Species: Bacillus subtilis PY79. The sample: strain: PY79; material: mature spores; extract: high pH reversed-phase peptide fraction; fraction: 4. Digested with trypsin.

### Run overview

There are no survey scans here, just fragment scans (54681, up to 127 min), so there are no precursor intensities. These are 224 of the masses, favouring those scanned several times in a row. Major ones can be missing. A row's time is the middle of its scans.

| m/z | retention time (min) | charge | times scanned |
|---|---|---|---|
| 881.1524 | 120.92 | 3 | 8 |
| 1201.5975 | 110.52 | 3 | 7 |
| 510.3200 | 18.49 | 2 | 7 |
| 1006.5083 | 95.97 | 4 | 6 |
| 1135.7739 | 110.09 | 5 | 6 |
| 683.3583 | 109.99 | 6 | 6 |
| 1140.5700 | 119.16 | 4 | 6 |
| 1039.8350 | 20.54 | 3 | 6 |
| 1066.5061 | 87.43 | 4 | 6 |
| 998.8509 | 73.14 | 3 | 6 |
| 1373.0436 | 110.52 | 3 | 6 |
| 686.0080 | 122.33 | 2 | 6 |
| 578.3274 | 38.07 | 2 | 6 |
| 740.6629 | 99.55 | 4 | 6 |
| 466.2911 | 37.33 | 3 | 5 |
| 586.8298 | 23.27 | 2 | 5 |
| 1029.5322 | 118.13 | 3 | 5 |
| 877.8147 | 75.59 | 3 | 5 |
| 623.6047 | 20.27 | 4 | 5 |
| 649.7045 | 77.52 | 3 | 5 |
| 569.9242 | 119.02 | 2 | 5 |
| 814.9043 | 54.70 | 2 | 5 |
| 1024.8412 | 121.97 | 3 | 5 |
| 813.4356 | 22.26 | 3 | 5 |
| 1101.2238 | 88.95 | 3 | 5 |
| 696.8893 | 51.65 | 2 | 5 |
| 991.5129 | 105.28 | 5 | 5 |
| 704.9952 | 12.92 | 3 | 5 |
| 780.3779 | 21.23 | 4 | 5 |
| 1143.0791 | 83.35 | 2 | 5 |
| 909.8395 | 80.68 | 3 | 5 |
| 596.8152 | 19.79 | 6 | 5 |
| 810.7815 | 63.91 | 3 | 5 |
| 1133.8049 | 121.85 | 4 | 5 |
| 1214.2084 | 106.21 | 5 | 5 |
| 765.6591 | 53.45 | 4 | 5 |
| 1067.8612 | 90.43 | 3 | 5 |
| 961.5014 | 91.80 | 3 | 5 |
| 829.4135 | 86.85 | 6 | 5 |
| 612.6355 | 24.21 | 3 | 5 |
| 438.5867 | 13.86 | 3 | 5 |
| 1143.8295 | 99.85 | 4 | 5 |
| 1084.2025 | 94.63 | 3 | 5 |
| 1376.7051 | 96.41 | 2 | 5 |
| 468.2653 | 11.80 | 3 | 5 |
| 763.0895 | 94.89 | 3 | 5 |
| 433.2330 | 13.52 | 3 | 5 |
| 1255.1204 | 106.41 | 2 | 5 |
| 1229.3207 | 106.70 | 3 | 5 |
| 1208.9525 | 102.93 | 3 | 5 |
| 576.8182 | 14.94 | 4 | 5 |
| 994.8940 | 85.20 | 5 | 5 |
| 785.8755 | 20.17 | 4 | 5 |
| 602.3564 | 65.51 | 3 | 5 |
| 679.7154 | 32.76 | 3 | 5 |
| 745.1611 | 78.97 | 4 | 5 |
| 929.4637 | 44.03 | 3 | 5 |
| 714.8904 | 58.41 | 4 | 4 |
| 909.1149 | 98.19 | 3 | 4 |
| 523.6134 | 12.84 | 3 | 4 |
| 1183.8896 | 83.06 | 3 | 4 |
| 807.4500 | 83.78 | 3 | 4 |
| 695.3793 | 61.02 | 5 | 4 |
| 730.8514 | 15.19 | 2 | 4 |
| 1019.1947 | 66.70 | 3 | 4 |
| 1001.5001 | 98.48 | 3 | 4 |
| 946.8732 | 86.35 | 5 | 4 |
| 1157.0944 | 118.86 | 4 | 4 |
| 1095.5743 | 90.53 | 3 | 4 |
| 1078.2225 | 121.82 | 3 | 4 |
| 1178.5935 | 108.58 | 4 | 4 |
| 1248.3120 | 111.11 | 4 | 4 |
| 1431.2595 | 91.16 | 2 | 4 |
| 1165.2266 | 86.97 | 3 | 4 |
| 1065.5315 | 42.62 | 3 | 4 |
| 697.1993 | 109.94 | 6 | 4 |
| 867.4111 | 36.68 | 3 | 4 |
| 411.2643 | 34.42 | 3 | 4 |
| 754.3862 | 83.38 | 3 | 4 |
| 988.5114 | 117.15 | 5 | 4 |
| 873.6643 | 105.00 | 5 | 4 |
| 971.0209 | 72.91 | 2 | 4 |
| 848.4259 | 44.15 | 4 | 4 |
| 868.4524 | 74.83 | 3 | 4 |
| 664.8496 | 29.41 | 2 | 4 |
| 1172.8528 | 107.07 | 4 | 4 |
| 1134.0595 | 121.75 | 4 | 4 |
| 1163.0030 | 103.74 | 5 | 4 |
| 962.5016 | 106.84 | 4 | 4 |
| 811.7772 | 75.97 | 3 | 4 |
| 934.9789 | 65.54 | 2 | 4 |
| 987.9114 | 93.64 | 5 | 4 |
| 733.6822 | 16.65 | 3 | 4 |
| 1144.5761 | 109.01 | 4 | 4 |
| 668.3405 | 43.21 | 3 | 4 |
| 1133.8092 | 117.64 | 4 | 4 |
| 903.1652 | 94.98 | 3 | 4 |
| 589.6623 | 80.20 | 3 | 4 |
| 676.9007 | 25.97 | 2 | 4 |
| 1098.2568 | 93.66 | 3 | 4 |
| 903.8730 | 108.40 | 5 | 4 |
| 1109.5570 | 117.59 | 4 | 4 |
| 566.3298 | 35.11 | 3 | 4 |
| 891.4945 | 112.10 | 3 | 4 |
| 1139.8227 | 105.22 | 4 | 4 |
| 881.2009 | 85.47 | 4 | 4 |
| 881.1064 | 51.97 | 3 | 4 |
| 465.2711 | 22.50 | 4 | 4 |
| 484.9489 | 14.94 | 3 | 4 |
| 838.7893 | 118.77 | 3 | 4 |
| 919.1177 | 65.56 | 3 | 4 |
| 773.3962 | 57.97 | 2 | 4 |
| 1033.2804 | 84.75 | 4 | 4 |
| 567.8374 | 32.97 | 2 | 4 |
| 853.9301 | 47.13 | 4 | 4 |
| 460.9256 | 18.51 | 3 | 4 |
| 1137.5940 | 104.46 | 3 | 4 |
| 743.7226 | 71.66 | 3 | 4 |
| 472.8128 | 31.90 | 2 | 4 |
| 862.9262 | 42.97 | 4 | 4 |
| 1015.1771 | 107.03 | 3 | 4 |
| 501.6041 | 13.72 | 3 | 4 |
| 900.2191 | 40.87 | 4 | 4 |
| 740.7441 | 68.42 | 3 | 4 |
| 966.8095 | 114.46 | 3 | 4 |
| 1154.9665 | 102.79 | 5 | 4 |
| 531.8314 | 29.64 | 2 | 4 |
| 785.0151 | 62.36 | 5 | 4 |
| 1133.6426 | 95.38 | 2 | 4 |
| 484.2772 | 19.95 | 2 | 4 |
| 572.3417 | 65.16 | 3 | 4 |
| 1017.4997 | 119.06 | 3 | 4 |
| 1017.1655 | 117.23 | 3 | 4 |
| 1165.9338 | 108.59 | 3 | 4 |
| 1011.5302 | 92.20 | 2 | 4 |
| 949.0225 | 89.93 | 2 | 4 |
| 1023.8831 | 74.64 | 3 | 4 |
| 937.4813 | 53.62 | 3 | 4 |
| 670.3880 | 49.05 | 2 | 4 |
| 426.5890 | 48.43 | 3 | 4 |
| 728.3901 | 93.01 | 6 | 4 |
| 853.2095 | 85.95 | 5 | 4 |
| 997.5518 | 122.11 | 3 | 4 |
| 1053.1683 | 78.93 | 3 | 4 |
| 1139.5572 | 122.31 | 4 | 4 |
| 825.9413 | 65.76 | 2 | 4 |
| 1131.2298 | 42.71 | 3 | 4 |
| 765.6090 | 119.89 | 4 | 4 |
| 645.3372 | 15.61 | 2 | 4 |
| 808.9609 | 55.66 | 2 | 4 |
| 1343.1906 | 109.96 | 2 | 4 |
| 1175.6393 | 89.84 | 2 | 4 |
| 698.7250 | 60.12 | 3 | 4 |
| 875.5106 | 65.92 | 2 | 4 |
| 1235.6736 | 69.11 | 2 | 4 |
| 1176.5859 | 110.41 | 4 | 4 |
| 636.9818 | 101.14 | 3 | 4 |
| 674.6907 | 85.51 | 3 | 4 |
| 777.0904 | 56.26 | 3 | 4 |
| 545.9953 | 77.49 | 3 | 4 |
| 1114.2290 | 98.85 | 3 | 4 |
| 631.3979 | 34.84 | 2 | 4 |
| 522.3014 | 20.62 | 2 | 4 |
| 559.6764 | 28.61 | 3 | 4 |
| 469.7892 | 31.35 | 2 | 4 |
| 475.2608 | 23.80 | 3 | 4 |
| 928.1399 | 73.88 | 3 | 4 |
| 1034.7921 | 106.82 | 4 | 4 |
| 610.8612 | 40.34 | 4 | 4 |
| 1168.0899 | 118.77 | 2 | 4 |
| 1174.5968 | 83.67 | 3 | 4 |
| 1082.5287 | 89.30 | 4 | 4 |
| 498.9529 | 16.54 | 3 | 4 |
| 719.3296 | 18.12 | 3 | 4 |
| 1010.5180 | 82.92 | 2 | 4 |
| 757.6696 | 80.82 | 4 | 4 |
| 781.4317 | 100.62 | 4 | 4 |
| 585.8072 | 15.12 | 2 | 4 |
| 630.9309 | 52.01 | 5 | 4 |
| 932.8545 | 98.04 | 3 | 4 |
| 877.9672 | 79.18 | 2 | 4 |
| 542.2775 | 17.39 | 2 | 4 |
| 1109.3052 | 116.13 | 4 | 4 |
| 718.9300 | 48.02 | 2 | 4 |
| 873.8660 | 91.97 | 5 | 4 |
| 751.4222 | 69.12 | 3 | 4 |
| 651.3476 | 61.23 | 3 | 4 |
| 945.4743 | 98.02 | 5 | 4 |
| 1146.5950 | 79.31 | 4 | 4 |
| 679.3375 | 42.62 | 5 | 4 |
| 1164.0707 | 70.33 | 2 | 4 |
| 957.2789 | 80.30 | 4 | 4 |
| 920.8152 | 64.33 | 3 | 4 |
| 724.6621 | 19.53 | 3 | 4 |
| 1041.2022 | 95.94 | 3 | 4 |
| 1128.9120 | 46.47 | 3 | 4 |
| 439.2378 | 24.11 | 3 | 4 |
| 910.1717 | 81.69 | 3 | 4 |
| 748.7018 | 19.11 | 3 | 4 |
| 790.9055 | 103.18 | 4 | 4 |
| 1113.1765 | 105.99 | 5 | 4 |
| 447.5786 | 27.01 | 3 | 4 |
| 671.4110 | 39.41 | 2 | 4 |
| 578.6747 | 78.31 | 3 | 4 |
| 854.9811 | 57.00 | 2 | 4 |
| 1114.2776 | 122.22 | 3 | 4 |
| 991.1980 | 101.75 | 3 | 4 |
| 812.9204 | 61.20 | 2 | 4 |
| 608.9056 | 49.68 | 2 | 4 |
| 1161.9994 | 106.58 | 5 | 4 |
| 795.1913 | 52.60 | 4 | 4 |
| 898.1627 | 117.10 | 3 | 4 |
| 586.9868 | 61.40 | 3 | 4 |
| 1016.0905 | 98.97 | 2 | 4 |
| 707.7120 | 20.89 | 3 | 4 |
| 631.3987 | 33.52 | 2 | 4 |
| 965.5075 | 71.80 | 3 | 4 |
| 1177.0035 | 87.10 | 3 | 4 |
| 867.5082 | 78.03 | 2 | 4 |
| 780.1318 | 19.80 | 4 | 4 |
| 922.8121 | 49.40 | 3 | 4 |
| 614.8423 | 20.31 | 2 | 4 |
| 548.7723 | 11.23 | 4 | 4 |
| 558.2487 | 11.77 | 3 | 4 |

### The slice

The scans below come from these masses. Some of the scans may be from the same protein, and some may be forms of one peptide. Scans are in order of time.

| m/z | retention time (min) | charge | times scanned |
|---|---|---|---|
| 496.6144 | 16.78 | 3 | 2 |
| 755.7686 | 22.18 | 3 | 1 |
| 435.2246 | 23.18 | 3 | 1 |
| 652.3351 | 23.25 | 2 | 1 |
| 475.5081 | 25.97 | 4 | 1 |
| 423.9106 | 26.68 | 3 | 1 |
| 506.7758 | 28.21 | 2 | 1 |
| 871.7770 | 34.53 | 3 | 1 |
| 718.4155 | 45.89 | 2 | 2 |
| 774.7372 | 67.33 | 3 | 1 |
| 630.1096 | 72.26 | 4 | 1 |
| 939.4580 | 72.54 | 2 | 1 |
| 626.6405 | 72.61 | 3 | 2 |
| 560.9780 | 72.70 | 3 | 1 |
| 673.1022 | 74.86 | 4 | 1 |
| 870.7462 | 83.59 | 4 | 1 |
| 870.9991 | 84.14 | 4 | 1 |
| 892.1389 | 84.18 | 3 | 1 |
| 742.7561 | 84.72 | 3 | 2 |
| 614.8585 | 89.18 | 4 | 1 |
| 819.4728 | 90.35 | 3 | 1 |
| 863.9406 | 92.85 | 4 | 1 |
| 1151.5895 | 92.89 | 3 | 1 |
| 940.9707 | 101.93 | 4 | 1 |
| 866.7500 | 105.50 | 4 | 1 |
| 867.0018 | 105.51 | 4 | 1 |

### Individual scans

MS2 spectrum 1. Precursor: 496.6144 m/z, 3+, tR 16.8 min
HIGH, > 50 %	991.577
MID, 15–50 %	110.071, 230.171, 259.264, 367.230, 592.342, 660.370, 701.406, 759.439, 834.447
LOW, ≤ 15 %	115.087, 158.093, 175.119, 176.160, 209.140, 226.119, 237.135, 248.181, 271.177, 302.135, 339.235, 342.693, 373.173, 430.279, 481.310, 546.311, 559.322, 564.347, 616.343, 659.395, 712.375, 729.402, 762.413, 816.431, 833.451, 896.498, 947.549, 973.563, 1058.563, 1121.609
Peptide matches:
* [+229.1629]-HPQHVTEAALR (0.99)
From: Transaldolase (tal, P19669)
Ions assigned: 110.07 Imm-H | 158.09 y1-NH3 | 175.12 y1 | 209.14 internal HV-CO | 226.12 internal PQ | 230.17 whole tag | 237.14 internal HV | 271.18 y2-NH3 | 302.14 internal TEA | 339.24 a1 | 367.23 b1 | 373.17 internal TEAA | 430.28 y4 | 559.32 y5 | 564.35 a3 | 592.34 b3 | 660.37 y6 | 701.41 a4 | 712.38 b4-NH3 | 729.40 b4 | 759.44 y7 | 896.50 y8 | 1058.56 b7 | 1121.61 y10

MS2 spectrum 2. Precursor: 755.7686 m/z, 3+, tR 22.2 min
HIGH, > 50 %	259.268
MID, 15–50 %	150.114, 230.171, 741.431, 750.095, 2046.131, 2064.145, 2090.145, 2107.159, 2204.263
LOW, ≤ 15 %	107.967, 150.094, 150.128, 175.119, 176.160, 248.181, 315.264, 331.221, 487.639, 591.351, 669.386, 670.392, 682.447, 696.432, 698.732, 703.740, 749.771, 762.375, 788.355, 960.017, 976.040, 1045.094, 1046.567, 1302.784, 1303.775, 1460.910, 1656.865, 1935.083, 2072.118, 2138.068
Peptide matches: unassigned

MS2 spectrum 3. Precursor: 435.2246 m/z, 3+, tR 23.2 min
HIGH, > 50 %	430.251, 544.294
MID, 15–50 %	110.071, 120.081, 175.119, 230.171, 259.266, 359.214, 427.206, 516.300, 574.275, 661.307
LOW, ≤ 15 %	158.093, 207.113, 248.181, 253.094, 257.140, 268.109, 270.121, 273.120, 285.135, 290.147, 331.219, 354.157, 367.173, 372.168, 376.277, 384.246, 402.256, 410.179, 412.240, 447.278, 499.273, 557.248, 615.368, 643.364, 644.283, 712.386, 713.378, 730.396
Peptide matches:
* [+229.1629]-EANVSFHDR (0.99)
From: Transaldolase (tal, P19669)
Ions assigned: 110.07 Imm-H | 120.08 Imm-F | 158.09 y1-NH3 | 175.12 y1 | 230.17 whole tag | 253.09 internal HD | 257.14 internal FH-CO | 273.12 y2-NH3 | 285.14 internal FH | 290.15 y2 | 331.22 a1 | 354.16 internal SFH-H2O | 359.21 b1 | 372.17 internal SFH | 402.26 a2 | 410.18 y3-NH3 | 412.24 b2-H2O | 427.21 y3 | 430.25 b2 | 516.30 a3 | 544.29 b3 | 557.25 y4-NH3 | 574.28 y4 | 615.37 a4 | 643.36 b4 | 644.28 y5-NH3 | 661.31 y5 | 712.39 b5-H2O | 730.40 b5

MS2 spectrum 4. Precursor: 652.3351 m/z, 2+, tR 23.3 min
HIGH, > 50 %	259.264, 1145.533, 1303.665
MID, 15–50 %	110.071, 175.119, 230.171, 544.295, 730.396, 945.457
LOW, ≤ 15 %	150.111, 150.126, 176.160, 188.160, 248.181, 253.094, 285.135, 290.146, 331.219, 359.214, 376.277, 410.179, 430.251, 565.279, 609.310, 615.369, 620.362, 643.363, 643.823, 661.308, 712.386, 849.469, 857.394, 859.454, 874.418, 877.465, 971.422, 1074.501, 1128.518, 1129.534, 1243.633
The same neutral mass as scan 3, at another charge and at about the same time. The peaks in common include that scan's b1, b2, b3, b4, b5, y1, y2 and y5.
Peptide matches:
* [+229.1629]-EANVSFHDR (0.99)
From: Transaldolase (tal, P19669)
Ions assigned: 110.07 Imm-H | 175.12 y1 | 230.17 whole tag | 290.15 y2 | 331.22 a1 | 359.21 b1 | 410.18 y3-NH3 | 430.25 b2 | 544.30 b3 | 565.28 b8²⁺ | 615.37 a4 | 643.36 b4 | 643.82 precursor-NH3²⁺ | 661.31 y5 | 712.39 b5-H2O | 730.40 b5 | 849.47 a6 | 857.39 y7-NH3 | 859.45 b6-H2O | 874.42 y7 | 877.47 b6 | 945.46 y8 | 1303.67 precursor

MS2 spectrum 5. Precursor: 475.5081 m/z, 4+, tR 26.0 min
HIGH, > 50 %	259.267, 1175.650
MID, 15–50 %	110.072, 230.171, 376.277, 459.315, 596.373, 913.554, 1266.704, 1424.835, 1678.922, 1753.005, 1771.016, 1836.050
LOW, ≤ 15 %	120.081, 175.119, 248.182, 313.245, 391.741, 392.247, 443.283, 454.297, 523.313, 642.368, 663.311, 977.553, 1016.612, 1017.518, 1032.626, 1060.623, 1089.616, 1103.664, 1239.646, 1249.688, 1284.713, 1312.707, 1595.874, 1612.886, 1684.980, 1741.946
Peptide matches:
* [+229.1629]-M[+15.9949]ENK[+229.1629]FDHM[+15.9949]K[+229.1629] (0.55)
From: Organic hydroperoxide resistance transcriptional regulator (ohrR, O34777), if the peptide is right
Ions assigned: 110.07 Imm-H | 120.08 Imm-F | 230.17 whole tag | 376.28 y1 | 459.32 y2-CH4SO | 523.31 y2 | 596.37 y3-CH4SO | 913.55 b4-CH4SO | 977.55 b4 | 1060.62 b5-CH4SO | 1175.65 b6-CH4SO | 1239.65 b6 | 1312.71 b7-CH4SO

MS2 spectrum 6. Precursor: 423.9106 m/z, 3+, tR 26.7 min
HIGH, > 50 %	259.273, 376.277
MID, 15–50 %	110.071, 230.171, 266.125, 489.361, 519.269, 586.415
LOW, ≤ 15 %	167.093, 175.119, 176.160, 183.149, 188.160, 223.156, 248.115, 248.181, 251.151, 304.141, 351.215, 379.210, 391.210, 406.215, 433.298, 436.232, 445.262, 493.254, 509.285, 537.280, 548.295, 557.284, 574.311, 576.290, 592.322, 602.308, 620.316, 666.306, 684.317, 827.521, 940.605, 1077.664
Peptide matches:
* GAHIGTM[+15.9949]PLK[+229.1629] (0.99)
From: Transaldolase (tal, P19669)
Ions assigned: 110.07 Imm-H | 223.16 internal HI-CO | 230.17 whole tag | 248.12 b3-H2O | 251.15 internal HI | 266.13 b3 | 351.22 a4 | 376.28 y1 | 379.21 b4 | 436.23 b5 | 489.36 y2 | 509.29 a6 | 519.27 b6-H2O | 537.28 b6 | 586.42 y3 | 620.32 b7-CH4SO | 666.31 b7-H2O | 684.32 b7 | 827.52 y6-CH4SO | 940.61 y7-CH4SO | 1077.66 y8-CH4SO

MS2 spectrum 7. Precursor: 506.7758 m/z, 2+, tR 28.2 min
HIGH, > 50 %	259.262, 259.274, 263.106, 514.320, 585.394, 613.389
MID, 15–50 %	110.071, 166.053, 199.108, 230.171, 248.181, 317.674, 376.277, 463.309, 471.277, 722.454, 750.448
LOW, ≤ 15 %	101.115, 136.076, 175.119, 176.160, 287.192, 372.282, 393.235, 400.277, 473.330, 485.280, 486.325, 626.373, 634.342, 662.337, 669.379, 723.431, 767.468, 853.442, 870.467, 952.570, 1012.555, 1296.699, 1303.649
Peptide matches:
* [+229.1629]-GGM[+15.9949]LSFR (0.90)
From: Cystathionine gamma-synthase/O-acetylhomoserine (thiol)-lyase (metI, O31631)
Ions assigned: 175.12 y1 | 230.17 whole tag | 287.19 b1

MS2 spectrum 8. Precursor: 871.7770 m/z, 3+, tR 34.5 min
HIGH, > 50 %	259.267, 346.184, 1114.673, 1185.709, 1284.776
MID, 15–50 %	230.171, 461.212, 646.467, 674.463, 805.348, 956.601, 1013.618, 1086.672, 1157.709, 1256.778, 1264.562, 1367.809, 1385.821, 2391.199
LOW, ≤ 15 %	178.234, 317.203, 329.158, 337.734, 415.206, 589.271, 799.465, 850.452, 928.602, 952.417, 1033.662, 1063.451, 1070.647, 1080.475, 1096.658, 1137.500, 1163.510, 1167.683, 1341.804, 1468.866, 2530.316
Peptide matches:
* [+229.1629]-SK[+229.1629]PGQGTAVTM[+15.9949]QFSEQN[+0.9840]GGGR as its M+1 isotope (0.90)
From: Sensor histidine kinase YkoH (ykoH, O34638)
Ions assigned: 230.17 whole tag | 317.20 b1 | 329.16 y4-NH3 | 337.73 b2²⁺ | 346.18 y4 | 461.21 y5 | 589.27 y6 | 646.47 a2 | 674.46 b2 | 805.35 y8 | 928.60 a5 | 952.42 y9 | 956.60 b5 | 1013.62 b6 | 1063.45 y10-NH3 | 1080.48 y10 | 1086.67 a7 | 1096.66 b7-H2O | 1114.67 b7 | 1157.71 a8 | 1163.51 y11-CH4SO | 1167.68 b8-H2O | 1185.71 b8 | 1256.78 a9 | 1264.56 y12-CH4SO | 1284.78 b9 | 1367.81 b10-H2O | 1385.82 b10 | 1468.87 b11-CH4SO

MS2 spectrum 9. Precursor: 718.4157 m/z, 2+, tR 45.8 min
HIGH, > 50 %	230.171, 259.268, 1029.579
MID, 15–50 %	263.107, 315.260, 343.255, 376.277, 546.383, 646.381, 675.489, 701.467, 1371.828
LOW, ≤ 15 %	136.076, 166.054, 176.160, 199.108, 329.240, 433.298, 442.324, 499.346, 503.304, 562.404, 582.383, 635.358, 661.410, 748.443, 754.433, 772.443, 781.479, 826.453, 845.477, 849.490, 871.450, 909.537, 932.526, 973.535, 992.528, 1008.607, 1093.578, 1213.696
Peptide matches:
* [+229.1629]-IPM[+15.9949]TSDGLK[+229.1629] (0.99)
From: Transaldolase (tal, P19669)
Ions assigned: 230.17 whole tag | 315.26 a1 | 343.26 b1 | 376.28 y1 | 546.38 y3 | 661.41 y4 | 748.44 y5 | 826.45 b6-CH4SO | 849.49 y6 | 932.53 y7-CH4SO | 1029.58 y8-CH4SO | 1093.58 y8

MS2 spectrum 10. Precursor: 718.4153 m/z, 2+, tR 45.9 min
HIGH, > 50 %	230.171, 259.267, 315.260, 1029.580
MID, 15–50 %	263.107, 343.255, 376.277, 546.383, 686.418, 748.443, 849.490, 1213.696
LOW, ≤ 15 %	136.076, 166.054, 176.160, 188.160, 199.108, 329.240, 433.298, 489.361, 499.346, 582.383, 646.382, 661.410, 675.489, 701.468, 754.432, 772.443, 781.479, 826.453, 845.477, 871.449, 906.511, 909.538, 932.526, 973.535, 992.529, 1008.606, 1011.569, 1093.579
Same precursor as scan 9 and at about the same time. Shared peaks include that scan's b1, y1, y3, y4, y5, y6 and y8.
Peptide matches:
* [+229.1629]-IPM[+15.9949]TSDGLK[+229.1629] (0.99)
From: Transaldolase (tal, P19669)
Ions assigned: 230.17 whole tag | 315.26 a1 | 343.26 b1 | 376.28 y1 | 489.36 y2 | 546.38 y3 | 661.41 y4 | 686.42 precursor-CH4SO²⁺ | 748.44 y5 | 826.45 b6-CH4SO | 849.49 y6 | 932.53 y7-CH4SO | 1029.58 y8-CH4SO | 1093.58 y8

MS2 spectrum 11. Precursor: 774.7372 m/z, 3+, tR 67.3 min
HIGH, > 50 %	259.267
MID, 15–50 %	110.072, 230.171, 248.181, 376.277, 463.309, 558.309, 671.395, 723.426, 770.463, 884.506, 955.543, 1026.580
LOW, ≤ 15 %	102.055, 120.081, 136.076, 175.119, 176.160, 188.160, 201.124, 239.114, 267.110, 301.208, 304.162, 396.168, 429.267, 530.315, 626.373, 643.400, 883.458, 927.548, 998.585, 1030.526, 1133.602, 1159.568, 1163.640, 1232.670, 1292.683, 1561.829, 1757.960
Peptide matches:
* [+229.1629]-AQELVNAAHEFC[+57.0215]PYSK[+229.1629] (0.99)
From: Organic hydroperoxide resistance protein OhrB (ohrB, P80242)
Ions assigned: 102.06 Imm-E | 110.07 Imm-H | 120.08 Imm-F | 136.08 Imm-Y | 230.17 whole tag | 239.11 internal HE-CO | 267.11 internal HE | 301.21 b1 | 376.28 y1 | 429.27 b2 | 463.31 y2 | 530.32 a3 | 558.31 b3 | 626.37 y3 | 643.40 a4 | 671.40 b4 | 723.43 y4 | 770.46 b5 | 883.46 y5 | 884.51 b6 | 927.55 a7 | 955.54 b7 | 998.59 a8 | 1026.58 b8 | 1030.53 y6 | 1159.57 y7 | 1163.64 b9 | 1292.68 b10

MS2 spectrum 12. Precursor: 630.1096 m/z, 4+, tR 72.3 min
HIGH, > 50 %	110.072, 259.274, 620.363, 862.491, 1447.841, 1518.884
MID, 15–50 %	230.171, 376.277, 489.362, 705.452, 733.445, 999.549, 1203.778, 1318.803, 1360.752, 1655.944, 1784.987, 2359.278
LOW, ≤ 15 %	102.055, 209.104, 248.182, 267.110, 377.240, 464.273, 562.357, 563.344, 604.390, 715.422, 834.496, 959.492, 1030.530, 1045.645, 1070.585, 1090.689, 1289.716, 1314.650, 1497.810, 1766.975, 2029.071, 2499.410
Peptide matches:
* [+229.1629]-FSVGIEHAEDLK[+229.1629]EDLK[+229.1629] (0.99)
From: Cystathionine gamma-synthase/O-acetylhomoserine (thiol)-lyase (metI, O31631)
Ions assigned: 102.06 Imm-E | 110.07 Imm-H | 209.10 internal HA | 230.17 whole tag | 267.11 internal EH | 376.28 y1 | 377.24 b1 | 464.27 b2 | 489.36 y2 | 563.34 b3 | 604.39 y3 | 620.36 b4 | 705.45 a5 | 715.42 y4-H2O | 733.45 b5 | 834.50 a6 | 862.49 b6 | 999.55 b7 | 1070.59 b8 | 1090.69 y5 | 1203.78 y6 | 1314.65 b10 | 1318.80 y7 | 1447.84 y8 | 1518.88 y9 | 1655.94 y10 | 1784.99 b12 | 2029.07 b14

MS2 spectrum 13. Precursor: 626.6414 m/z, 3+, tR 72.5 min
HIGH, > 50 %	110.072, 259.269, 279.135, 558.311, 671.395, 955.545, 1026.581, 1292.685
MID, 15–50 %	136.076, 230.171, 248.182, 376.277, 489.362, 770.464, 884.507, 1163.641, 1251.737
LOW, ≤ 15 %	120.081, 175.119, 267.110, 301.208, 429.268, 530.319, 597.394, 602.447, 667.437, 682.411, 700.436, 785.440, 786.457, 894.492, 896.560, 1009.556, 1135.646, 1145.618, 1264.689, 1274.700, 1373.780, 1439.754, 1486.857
Against scan 11, this peptide measures about 444.29 Da lighter. Recurring here: scan 11's b3, b4, b5, b6, b7, b8, b9 and b10. Moved by the same mass: that scan's y4 to 279.14 (y2 here).
Peptide matches:
* [+229.1629]-AQELVNAAHEFC[+57.0215]PY (0.99)
From: Organic hydroperoxide resistance protein OhrB (ohrB, P80242)
Ions assigned: 110.07 Imm-H | 120.08 Imm-F | 136.08 Imm-Y | 230.17 whole tag | 267.11 internal HE | 279.14 y2 | 301.21 b1 | 429.27 b2 | 530.32 a3 | 558.31 b3 | 671.40 b4 | 770.46 b5 | 884.51 b6 | 955.55 b7 | 1009.56 b8-NH3 | 1026.58 b8 | 1135.65 a9 | 1163.64 b9 | 1264.69 a10 | 1292.69 b10 | 1439.75 b11

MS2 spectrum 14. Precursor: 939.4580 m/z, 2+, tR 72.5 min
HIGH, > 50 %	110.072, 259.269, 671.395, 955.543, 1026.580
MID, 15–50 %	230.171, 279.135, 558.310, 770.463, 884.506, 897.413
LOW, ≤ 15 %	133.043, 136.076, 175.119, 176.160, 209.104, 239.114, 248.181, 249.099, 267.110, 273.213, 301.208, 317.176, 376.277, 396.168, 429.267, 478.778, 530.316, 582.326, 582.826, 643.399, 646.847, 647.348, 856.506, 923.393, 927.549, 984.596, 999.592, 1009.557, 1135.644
Same neutral mass as scan 13, in a different charge state and at about the same time. Recurring here: scan 13's b2, b3, b4, b5, b6, b7, b8 and y2.
Peptide matches:
* [+229.1629]-AQELVNAAHEFC[+57.0215]PY (0.99)
From: Organic hydroperoxide resistance protein OhrB (ohrB, P80242)
Ions assigned: 110.07 Imm-H | 133.04 Imm-C(cam) | 136.08 Imm-Y | 209.10 internal AH | 230.17 whole tag | 239.11 internal HE-CO | 249.10 internal HE-H2O | 267.11 internal HE | 273.21 a1 | 279.14 y2 | 301.21 b1 | 429.27 b2 | 530.32 a3 | 558.31 b3 | 582.33 b9²⁺ | 643.40 a4 | 646.85 b10²⁺ | 671.40 b4 | 770.46 b5 | 856.51 a6 | 884.51 b6 | 927.55 a7 | 955.54 b7 | 1009.56 b8-NH3 | 1026.58 b8

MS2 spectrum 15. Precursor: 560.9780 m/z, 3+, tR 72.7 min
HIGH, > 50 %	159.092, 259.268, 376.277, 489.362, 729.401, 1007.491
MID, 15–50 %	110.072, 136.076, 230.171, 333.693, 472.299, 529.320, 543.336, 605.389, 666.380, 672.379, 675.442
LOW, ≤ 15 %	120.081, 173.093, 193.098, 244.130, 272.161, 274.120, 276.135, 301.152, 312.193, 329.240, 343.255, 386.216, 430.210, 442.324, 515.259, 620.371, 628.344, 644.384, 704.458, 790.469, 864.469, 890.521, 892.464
Peptide matches:
* [+229.1629]-VIYVADYIEPNR (0.90)
From: Bis(5'-nucleosyl)-tetraphosphatase, symmetrical (yqeK, P54456)
Ions assigned: 136.08 Imm-Y | 230.17 whole tag | 329.24 b1 | 386.22 y3 | 442.32 b2 | 515.26 y4 | 605.39 b3 | 628.34 y5 | 704.46 b4 | 890.52 b6

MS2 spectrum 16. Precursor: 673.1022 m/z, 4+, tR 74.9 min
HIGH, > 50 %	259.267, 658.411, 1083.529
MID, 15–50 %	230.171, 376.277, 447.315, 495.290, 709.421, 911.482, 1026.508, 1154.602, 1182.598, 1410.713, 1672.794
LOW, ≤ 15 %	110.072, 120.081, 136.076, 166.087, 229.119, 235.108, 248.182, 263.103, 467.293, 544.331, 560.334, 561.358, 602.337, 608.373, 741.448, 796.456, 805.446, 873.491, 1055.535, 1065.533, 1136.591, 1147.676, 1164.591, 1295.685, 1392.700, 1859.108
Peptide matches:
* [+229.1629]-AGHITSDDGVLDFDIVM[+15.9949]PNAK[+229.1629] (0.99)
From: Organic hydroperoxide resistance protein OhrB (ohrB, P80242)
Ions assigned: 110.07 Imm-H | 120.08 Imm-F | 229.12 internal LD | 230.17 whole tag | 235.11 internal DF-CO | 263.10 internal DF | 376.28 y1 | 447.32 y2 | 467.29 a3 | 495.29 b3 | 544.33 y3-NH3 | 561.36 y3 | 608.37 b4 | 658.41 y4 | 709.42 b5 | 741.45 y5-CH4SO | 796.46 b6 | 805.45 y5 | 911.48 b7 | 1026.51 b8 | 1055.54 a9 | 1083.53 b9 | 1154.60 a10 | 1164.59 b10-H2O | 1182.60 b10 | 1295.69 b11 | 1392.70 b12-H2O | 1410.71 b12 | 1672.79 b14

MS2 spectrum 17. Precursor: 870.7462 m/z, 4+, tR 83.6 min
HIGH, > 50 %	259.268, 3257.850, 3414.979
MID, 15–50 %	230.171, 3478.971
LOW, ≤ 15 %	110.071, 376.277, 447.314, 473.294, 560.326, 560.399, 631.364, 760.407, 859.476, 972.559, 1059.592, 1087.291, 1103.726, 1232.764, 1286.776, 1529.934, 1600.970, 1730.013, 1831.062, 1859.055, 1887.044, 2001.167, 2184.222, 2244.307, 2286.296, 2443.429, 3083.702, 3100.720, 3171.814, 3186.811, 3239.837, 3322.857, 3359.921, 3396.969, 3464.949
Peptide matches:
* [+229.1629]-GSVSAEVISLK[+229.1629]AEEM[+15.9949]IEEGK[+229.1629]ELAK[+229.1629] (0.99)
From: Transaldolase (tal, P19669)
Ions assigned: 230.17 whole tag | 376.28 y1 | 447.31 y2 | 473.29 b3 | 560.33 b4 | 560.40 y3 | 631.36 b5 | 760.41 b6 | 859.48 b7 | 972.56 b8 | 1059.59 b9 | 1103.73 y6 | 1232.76 y7 | 1529.93 b11 | 1600.97 b12 | 1730.01 b13 | 1831.06 a14 | 1859.06 b14 | 1887.04 y13-CH4SO | 2184.22 b17-CH4SO | 2244.31 y14-CH4SO

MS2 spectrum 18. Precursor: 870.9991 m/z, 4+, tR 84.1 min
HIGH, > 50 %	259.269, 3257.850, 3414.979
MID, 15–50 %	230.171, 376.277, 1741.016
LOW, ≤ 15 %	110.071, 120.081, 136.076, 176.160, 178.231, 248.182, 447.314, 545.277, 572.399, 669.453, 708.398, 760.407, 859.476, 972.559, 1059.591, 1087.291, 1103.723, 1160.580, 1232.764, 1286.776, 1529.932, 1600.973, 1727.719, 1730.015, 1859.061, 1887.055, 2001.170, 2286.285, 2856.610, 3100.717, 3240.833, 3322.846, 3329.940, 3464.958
Peptide matches:
* [+229.1629]-GSVSAEVISLK[+229.1629]AEEM[+15.9949]IEEGK[+229.1629]ELAK[+229.1629] as its M+1 isotope (0.99)
From: Transaldolase (tal, P19669)
Ions assigned: 230.17 whole tag | 376.28 y1 | 447.31 y2 | 760.41 b6 | 859.48 b7 | 972.56 b8 | 1059.59 b9 | 1103.72 y6 | 1232.76 y7 | 1529.93 b11 | 1600.97 b12 | 1730.02 b13 | 1859.06 b14 | 1887.06 y13-CH4SO

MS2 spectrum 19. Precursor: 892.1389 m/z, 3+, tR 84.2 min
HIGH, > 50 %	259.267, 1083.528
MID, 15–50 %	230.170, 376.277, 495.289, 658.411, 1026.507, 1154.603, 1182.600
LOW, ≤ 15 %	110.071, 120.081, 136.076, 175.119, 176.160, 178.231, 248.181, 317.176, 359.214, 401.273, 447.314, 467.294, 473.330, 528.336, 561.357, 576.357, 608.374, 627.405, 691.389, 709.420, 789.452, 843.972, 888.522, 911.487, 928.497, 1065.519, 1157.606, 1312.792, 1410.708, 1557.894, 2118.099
Peptide matches:
* [+229.1629]-AGHITSDDGVLDFDIVMPNAK[+229.1629] as its M+1 isotope (0.99)
From: Organic hydroperoxide resistance protein OhrB (ohrB, P80242)
Ions assigned: 110.07 Imm-H | 120.08 Imm-F | 230.17 whole tag | 376.28 y1 | 447.31 y2 | 467.29 a3 | 495.29 b3 | 561.36 y3 | 608.37 b4 | 658.41 y4 | 709.42 b5 | 789.45 y5 | 888.52 y6 | 911.49 b7 | 1026.51 b8 | 1065.52 b9-H2O | 1083.53 b9 | 1154.60 a10 | 1182.60 b10 | 1410.71 b12

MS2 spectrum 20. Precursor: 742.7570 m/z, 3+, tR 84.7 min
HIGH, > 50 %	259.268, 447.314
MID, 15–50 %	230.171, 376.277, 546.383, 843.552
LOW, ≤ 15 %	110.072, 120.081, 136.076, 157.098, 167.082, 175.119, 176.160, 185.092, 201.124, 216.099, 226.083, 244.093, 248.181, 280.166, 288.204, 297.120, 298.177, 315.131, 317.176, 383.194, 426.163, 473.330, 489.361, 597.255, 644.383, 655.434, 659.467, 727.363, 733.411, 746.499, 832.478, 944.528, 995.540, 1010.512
Peptide matches:
* EANELGILAGVTTNPSLVAK[+229.1629] (0.85)
From: Transaldolase (tal, P19669)
Ions assigned: 157.10 internal GV | 167.08 internal PS-H2O | 185.09 internal PS | 201.12 internal VT | 216.10 internal TN | 226.08 internal NE-H2O | 230.17 whole tag | 244.09 internal NE | 280.17 internal PSL-H2O | 297.12 b3-H2O | 298.18 internal PSL | 315.13 b3 | 376.28 y1 | 426.16 b4-H2O | 447.31 y2 | 546.38 y3 | 597.26 b6-NH3 | 659.47 y4 | 727.36 b7 | 746.50 y5 | 843.55 y6

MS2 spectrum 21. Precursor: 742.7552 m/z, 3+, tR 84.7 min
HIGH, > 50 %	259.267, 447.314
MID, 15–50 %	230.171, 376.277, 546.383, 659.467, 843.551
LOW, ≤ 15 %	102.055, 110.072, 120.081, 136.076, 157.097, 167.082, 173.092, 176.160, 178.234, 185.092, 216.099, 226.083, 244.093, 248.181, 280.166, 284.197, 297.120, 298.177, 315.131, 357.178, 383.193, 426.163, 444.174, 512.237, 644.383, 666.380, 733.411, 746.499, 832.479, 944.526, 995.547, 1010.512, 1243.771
The same precursor as scan 20 and at about the same time. The peaks in common include that scan's b3, y1, y2, y3, y4, y5 and y6.
Peptide matches:
* EANELGILAGVTTNPSLVAK[+229.1629] (0.85)
From: Transaldolase (tal, P19669)
Ions assigned: 102.06 a1 | 157.10 internal GV | 167.08 internal PS-H2O | 173.09 a2 | 185.09 internal PS | 216.10 internal TN | 226.08 internal NE-H2O | 230.17 whole tag | 244.09 internal NE | 280.17 internal PSL-H2O | 284.20 internal LGI | 297.12 b3-H2O | 298.18 internal PSL | 315.13 b3 | 357.18 internal NEL | 376.28 y1 | 426.16 b4-H2O | 444.17 b4 | 447.31 y2 | 546.38 y3 | 659.47 y4 | 746.50 y5 | 843.55 y6

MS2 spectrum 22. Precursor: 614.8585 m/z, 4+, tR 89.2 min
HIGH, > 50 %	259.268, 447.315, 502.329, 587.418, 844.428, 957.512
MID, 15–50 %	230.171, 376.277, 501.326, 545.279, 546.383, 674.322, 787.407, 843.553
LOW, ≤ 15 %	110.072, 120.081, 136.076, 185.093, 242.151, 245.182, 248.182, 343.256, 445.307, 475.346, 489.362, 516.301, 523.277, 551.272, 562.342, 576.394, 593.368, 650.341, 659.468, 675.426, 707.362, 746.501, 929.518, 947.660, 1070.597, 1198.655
Against scan 20, the neutral mass is about 230.16 Da heavier. Recurring here: scan 20's y1, y2, y3, y4, y5 and y6. Shifted by that mass: that scan's b3 to 545.28, b7 to 957.51.
Peptide matches:
* [+229.1629]-EAN[+0.9840]ELGILAGVTTNPSLVAK[+229.1629] (0.95)
From: Transaldolase (tal, P19669)
Ions assigned: 185.09 internal PS | 230.17 whole tag | 242.15 internal LAG | 376.28 y1 | 447.32 y2 | 545.28 b3 | 546.38 y3 | 659.47 y4 | 674.32 b4 | 746.50 y5 | 787.41 b5 | 843.55 y6 | 844.43 b6 | 929.52 a7 | 957.51 b7 | 1070.60 b8 | 1198.66 b10

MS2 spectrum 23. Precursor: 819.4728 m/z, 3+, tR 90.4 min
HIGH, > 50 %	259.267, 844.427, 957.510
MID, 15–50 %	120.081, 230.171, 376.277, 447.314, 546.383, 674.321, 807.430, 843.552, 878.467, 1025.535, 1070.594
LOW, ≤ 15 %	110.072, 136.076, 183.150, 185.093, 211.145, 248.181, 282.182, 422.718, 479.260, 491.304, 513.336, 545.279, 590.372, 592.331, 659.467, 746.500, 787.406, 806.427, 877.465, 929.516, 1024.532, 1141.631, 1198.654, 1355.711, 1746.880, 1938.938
The same neutral mass as scan 22, at another charge. Shared peaks include that scan's b8, b10, y1, y2, y3, y4, y5 and y6.
Peptide matches:
* [+229.1629]-EAN[+0.9840]ELGILAGVTTNPSLVAK[+229.1629] (0.95)
From: Transaldolase (tal, P19669)
Ions assigned: 185.09 internal PS | 230.17 whole tag | 376.28 y1 | 447.31 y2 | 545.28 b3 | 546.38 y3 | 659.47 y4 | 674.32 b4 | 746.50 y5 | 787.41 b5 | 843.55 y6 | 844.43 b6 | 929.52 a7 | 957.51 b7 | 1070.59 b8 | 1141.63 b9 | 1198.65 b10

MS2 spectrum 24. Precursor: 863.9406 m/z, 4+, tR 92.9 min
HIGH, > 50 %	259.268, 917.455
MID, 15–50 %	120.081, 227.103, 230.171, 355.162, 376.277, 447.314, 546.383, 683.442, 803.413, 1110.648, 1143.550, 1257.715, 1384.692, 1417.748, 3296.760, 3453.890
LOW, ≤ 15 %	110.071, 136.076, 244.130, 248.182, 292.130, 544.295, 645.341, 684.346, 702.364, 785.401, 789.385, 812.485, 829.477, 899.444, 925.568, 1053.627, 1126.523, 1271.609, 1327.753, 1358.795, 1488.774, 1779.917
Peptide matches:
* [+229.1629]-EGQTGTNPEQLFAAGYAAC[+57.0215]FGGALEHVAK[+229.1629] (0.99)
From: Organic hydroperoxide resistance protein OhrB (ohrB, P80242)
Ions assigned: 110.07 Imm-H | 120.08 Imm-F | 136.08 Imm-Y | 227.10 internal PE | 230.17 whole tag | 292.13 internal AGY | 355.16 internal PEQ | 376.28 y1 | 447.31 y2 | 544.30 b3 | 546.38 y3 | 645.34 b4 | 683.44 y4 | 684.35 b5-H2O | 702.36 b5 | 785.40 b6-H2O | 803.41 b6 | 812.49 y5 | 899.44 b7-H2O | 917.46 b7 | 925.57 y6 | 1053.63 y8 | 1110.65 y9 | 1126.52 b9-NH3 | 1143.55 b9 | 1257.72 y10 | 1271.61 b10 | 1384.69 b11 | 1417.75 y11 | 1488.77 y12 | 1779.92 y15

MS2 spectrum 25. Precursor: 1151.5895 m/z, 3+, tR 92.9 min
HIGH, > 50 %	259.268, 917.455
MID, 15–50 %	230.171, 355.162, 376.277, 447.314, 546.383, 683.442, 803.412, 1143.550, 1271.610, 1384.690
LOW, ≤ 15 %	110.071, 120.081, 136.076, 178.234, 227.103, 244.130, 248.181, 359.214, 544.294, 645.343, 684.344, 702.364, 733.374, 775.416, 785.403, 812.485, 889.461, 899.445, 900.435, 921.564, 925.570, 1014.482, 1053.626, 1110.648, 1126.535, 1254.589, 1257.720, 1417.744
The same neutral mass as scan 24, in a different charge state and at about the same time. Recurring here: that scan's y3, y4, y5, y6, y8, y9, y10 and y11.
Peptide matches:
* [+229.1629]-EGQTGTNPEQLFAAGYAAC[+57.0215]FGGALEHVAK[+229.1629] (0.90)
From: Organic hydroperoxide resistance protein OhrB (ohrB, P80242)
Ions assigned: 110.07 Imm-H | 120.08 Imm-F | 136.08 Imm-Y | 227.10 internal PE | 230.17 whole tag | 355.16 internal PEQ | 359.21 b1 | 376.28 y1 | 447.31 y2 | 544.29 b3 | 546.38 y3 | 645.34 b4 | 683.44 y4 | 702.36 b5 | 775.42 a6 | 785.40 b6-H2O | 803.41 b6 | 812.49 y5 | 889.46 a7 | 899.45 b7-H2O | 900.44 b7-NH3 | 917.46 b7 | 925.57 y6 | 1053.63 y8 | 1110.65 y9 | 1143.55 b9 | 1254.59 b10-NH3 | 1257.72 y10 | 1271.61 b10 | 1384.69 b11 | 1417.74 y11

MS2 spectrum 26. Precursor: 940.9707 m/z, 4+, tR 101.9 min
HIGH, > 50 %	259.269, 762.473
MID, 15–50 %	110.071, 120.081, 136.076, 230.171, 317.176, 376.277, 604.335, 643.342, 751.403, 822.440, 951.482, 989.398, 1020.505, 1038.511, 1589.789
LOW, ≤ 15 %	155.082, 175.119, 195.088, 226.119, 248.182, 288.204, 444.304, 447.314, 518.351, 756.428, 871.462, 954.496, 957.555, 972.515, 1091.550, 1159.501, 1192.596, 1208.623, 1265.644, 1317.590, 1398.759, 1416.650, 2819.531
Peptide matches:
* [+229.1629]-TIC[+57.0215]FAESLGGVESFITYPATQTHM[+15.9949]DIPEEIR as its M+3 isotope (0.90)
From: Cystathionine gamma-synthase/O-acetylhomoserine (thiol)-lyase (metI, O31631)
Ions assigned: 110.07 Imm-H | 120.08 Imm-F | 136.08 Imm-Y | 175.12 y1 | 230.17 whole tag | 288.20 y2 | 444.30 b2 | 604.34 b3 | 643.34 y5 | 751.40 b4 | 756.43 y6 | 822.44 b5 | 871.46 y7 | 951.48 b6 | 954.50 y8-CH4SO | 1020.51 b7-H2O | 1038.51 b7 | 1091.55 y9-CH4SO | 1192.60 y10-CH4SO | 1208.62 b9 | 1265.64 b10 | 1589.79 y14-CH4SO

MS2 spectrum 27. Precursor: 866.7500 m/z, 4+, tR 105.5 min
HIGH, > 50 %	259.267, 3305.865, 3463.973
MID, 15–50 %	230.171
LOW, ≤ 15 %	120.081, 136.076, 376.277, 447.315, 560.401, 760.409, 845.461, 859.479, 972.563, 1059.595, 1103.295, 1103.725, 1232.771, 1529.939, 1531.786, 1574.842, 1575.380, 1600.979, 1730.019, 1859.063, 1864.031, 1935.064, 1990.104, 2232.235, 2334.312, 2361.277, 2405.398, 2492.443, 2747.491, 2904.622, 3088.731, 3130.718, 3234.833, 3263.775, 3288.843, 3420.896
Relative to scan 17, this peptide measures about 15.98 Da lighter. Recurring here: scan 17's b12, b13, b14, y1, y2, y3, y6 and y7.
Peptide matches:
* [+229.1629]-GSVSAEVISLK[+229.1629]AEEMIEEGK[+229.1629]ELAK[+229.1629] (0.99)
From: Transaldolase (tal, P19669)
Ions assigned: 230.17 whole tag | 376.28 y1 | 447.32 y2 | 560.40 y3 | 760.41 b6 | 859.48 b7 | 972.56 b8 | 1059.60 b9 | 1103.73 y6 | 1232.77 y7 | 1529.94 b11 | 1600.98 b12 | 1730.02 b13 | 1859.06 b14 | 1864.03 y12 | 1935.06 y13 | 1990.10 b15 | 2232.24 b17 | 2361.28 b18 | 2405.40 y15 | 2492.44 y16 | 2904.62 b21 | 3088.73 b23

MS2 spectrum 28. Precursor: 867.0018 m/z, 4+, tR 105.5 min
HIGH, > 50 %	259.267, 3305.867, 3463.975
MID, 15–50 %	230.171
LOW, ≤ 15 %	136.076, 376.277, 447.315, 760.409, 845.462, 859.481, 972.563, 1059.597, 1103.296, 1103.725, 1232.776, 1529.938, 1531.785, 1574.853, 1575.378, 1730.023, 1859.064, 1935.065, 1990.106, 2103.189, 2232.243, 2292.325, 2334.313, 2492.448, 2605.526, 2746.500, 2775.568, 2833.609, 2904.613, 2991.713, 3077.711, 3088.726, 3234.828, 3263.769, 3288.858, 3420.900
Peptide matches:
* [+229.1629]-GSVSAEVISLK[+229.1629]AEEMIEEGK[+229.1629]ELAK[+229.1629] as its M+1 isotope (0.99)
From: Transaldolase (tal, P19669)
Ions assigned: 230.17 whole tag | 376.28 y1 | 447.32 y2 | 760.41 b6 | 859.48 b7 | 972.56 b8 | 1059.60 b9 | 1103.73 y6 | 1232.78 y7 | 1529.94 b11 | 1730.02 b13 | 1859.06 b14 | 1935.07 y13 | 1990.11 b15 | 2103.19 b16 | 2232.24 b17 | 2292.33 y14 | 2492.45 y16 | 2605.53 y17 | 2775.57 b20 | 2904.61 b21 | 2991.71 y21 | 3088.73 b23

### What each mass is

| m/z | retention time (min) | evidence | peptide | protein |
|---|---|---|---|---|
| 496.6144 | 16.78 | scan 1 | [+229.1629]-HPQHVTEAALR | tal |
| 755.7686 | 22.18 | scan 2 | no label | - |
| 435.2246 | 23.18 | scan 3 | [+229.1629]-EANVSFHDR | tal |
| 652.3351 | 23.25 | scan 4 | [+229.1629]-EANVSFHDR | tal |
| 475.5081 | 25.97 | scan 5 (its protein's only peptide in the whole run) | [+229.1629]-M[+15.9949]ENK[+229.1629]FDHM[+15.9949]K[+229.1629] (uncertain) | ohrR, if the peptide is right (rests on one peptide) |
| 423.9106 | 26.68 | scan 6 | GAHIGTM[+15.9949]PLK[+229.1629] | tal |
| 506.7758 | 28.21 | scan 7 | [+229.1629]-GGM[+15.9949]LSFR | metI |
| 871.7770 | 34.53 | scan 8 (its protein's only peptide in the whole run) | [+229.1629]-SK[+229.1629]PGQGTAVTM[+15.9949]QFSEQN[+0.9840]GGGR as its M+1 isotope | ykoH (rests on one peptide) |
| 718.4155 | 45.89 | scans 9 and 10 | [+229.1629]-IPM[+15.9949]TSDGLK[+229.1629] | tal |
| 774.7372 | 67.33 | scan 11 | [+229.1629]-AQELVNAAHEFC[+57.0215]PYSK[+229.1629] | ohrB |
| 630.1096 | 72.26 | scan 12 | [+229.1629]-FSVGIEHAEDLK[+229.1629]EDLK[+229.1629] | metI |
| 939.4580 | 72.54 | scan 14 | [+229.1629]-AQELVNAAHEFC[+57.0215]PY | ohrB |
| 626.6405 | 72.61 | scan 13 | [+229.1629]-AQELVNAAHEFC[+57.0215]PY | ohrB |
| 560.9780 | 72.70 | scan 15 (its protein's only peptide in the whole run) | [+229.1629]-VIYVADYIEPNR | yqeK (rests on one peptide) |
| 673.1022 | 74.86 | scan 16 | [+229.1629]-AGHITSDDGVLDFDIVM[+15.9949]PNAK[+229.1629] | ohrB |
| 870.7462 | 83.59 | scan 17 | [+229.1629]-GSVSAEVISLK[+229.1629]AEEM[+15.9949]IEEGK[+229.1629]ELAK[+229.1629] | tal |
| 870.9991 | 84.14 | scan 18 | [+229.1629]-GSVSAEVISLK[+229.1629]AEEM[+15.9949]IEEGK[+229.1629]ELAK[+229.1629] as its M+1 isotope | tal |
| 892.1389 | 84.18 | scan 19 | [+229.1629]-AGHITSDDGVLDFDIVMPNAK[+229.1629] as its M+1 isotope | ohrB |
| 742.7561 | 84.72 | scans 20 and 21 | EANELGILAGVTTNPSLVAK[+229.1629] | tal |
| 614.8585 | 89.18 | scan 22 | [+229.1629]-EAN[+0.9840]ELGILAGVTTNPSLVAK[+229.1629] | tal |
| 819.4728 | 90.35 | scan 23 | [+229.1629]-EAN[+0.9840]ELGILAGVTTNPSLVAK[+229.1629] | tal |
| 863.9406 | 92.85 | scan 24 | [+229.1629]-EGQTGTNPEQLFAAGYAAC[+57.0215]FGGALEHVAK[+229.1629] | ohrB |
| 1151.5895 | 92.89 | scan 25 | [+229.1629]-EGQTGTNPEQLFAAGYAAC[+57.0215]FGGALEHVAK[+229.1629] | ohrB |
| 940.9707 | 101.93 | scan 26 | [+229.1629]-TIC[+57.0215]FAESLGGVESFITYPATQTHM[+15.9949]DIPEEIR as its M+3 isotope | metI |
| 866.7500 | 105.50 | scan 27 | [+229.1629]-GSVSAEVISLK[+229.1629]AEEMIEEGK[+229.1629]ELAK[+229.1629] | tal |
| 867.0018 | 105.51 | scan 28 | [+229.1629]-GSVSAEVISLK[+229.1629]AEEMIEEGK[+229.1629]ELAK[+229.1629] as its M+1 isotope | tal |

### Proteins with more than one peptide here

- Scans 1, 3, 4, 6, 9, 10, 17, 18, 20, 21, 22, 23, 27 and 28: 6 peptides of Transaldolase (tal, P19669). These scans cover residues 15-43, 53-76, 85-93 and 168-188 of its 212 residues.
- Scans 7, 12 and 26: 3 peptides of Cystathionine gamma-synthase/O-acetylhomoserine (thiol)-lyase (metI, O31631). These scans cover residues 280-286, 302-332 and 344-359 of its 373 residues.
- Scans 11, 13, 14, 16, 19, 24 and 25: 4 peptides of Organic hydroperoxide resistance protein OhrB (ohrB, P80242). These scans cover residues 15-35, 37-65 and 108-123 of its 136 residues.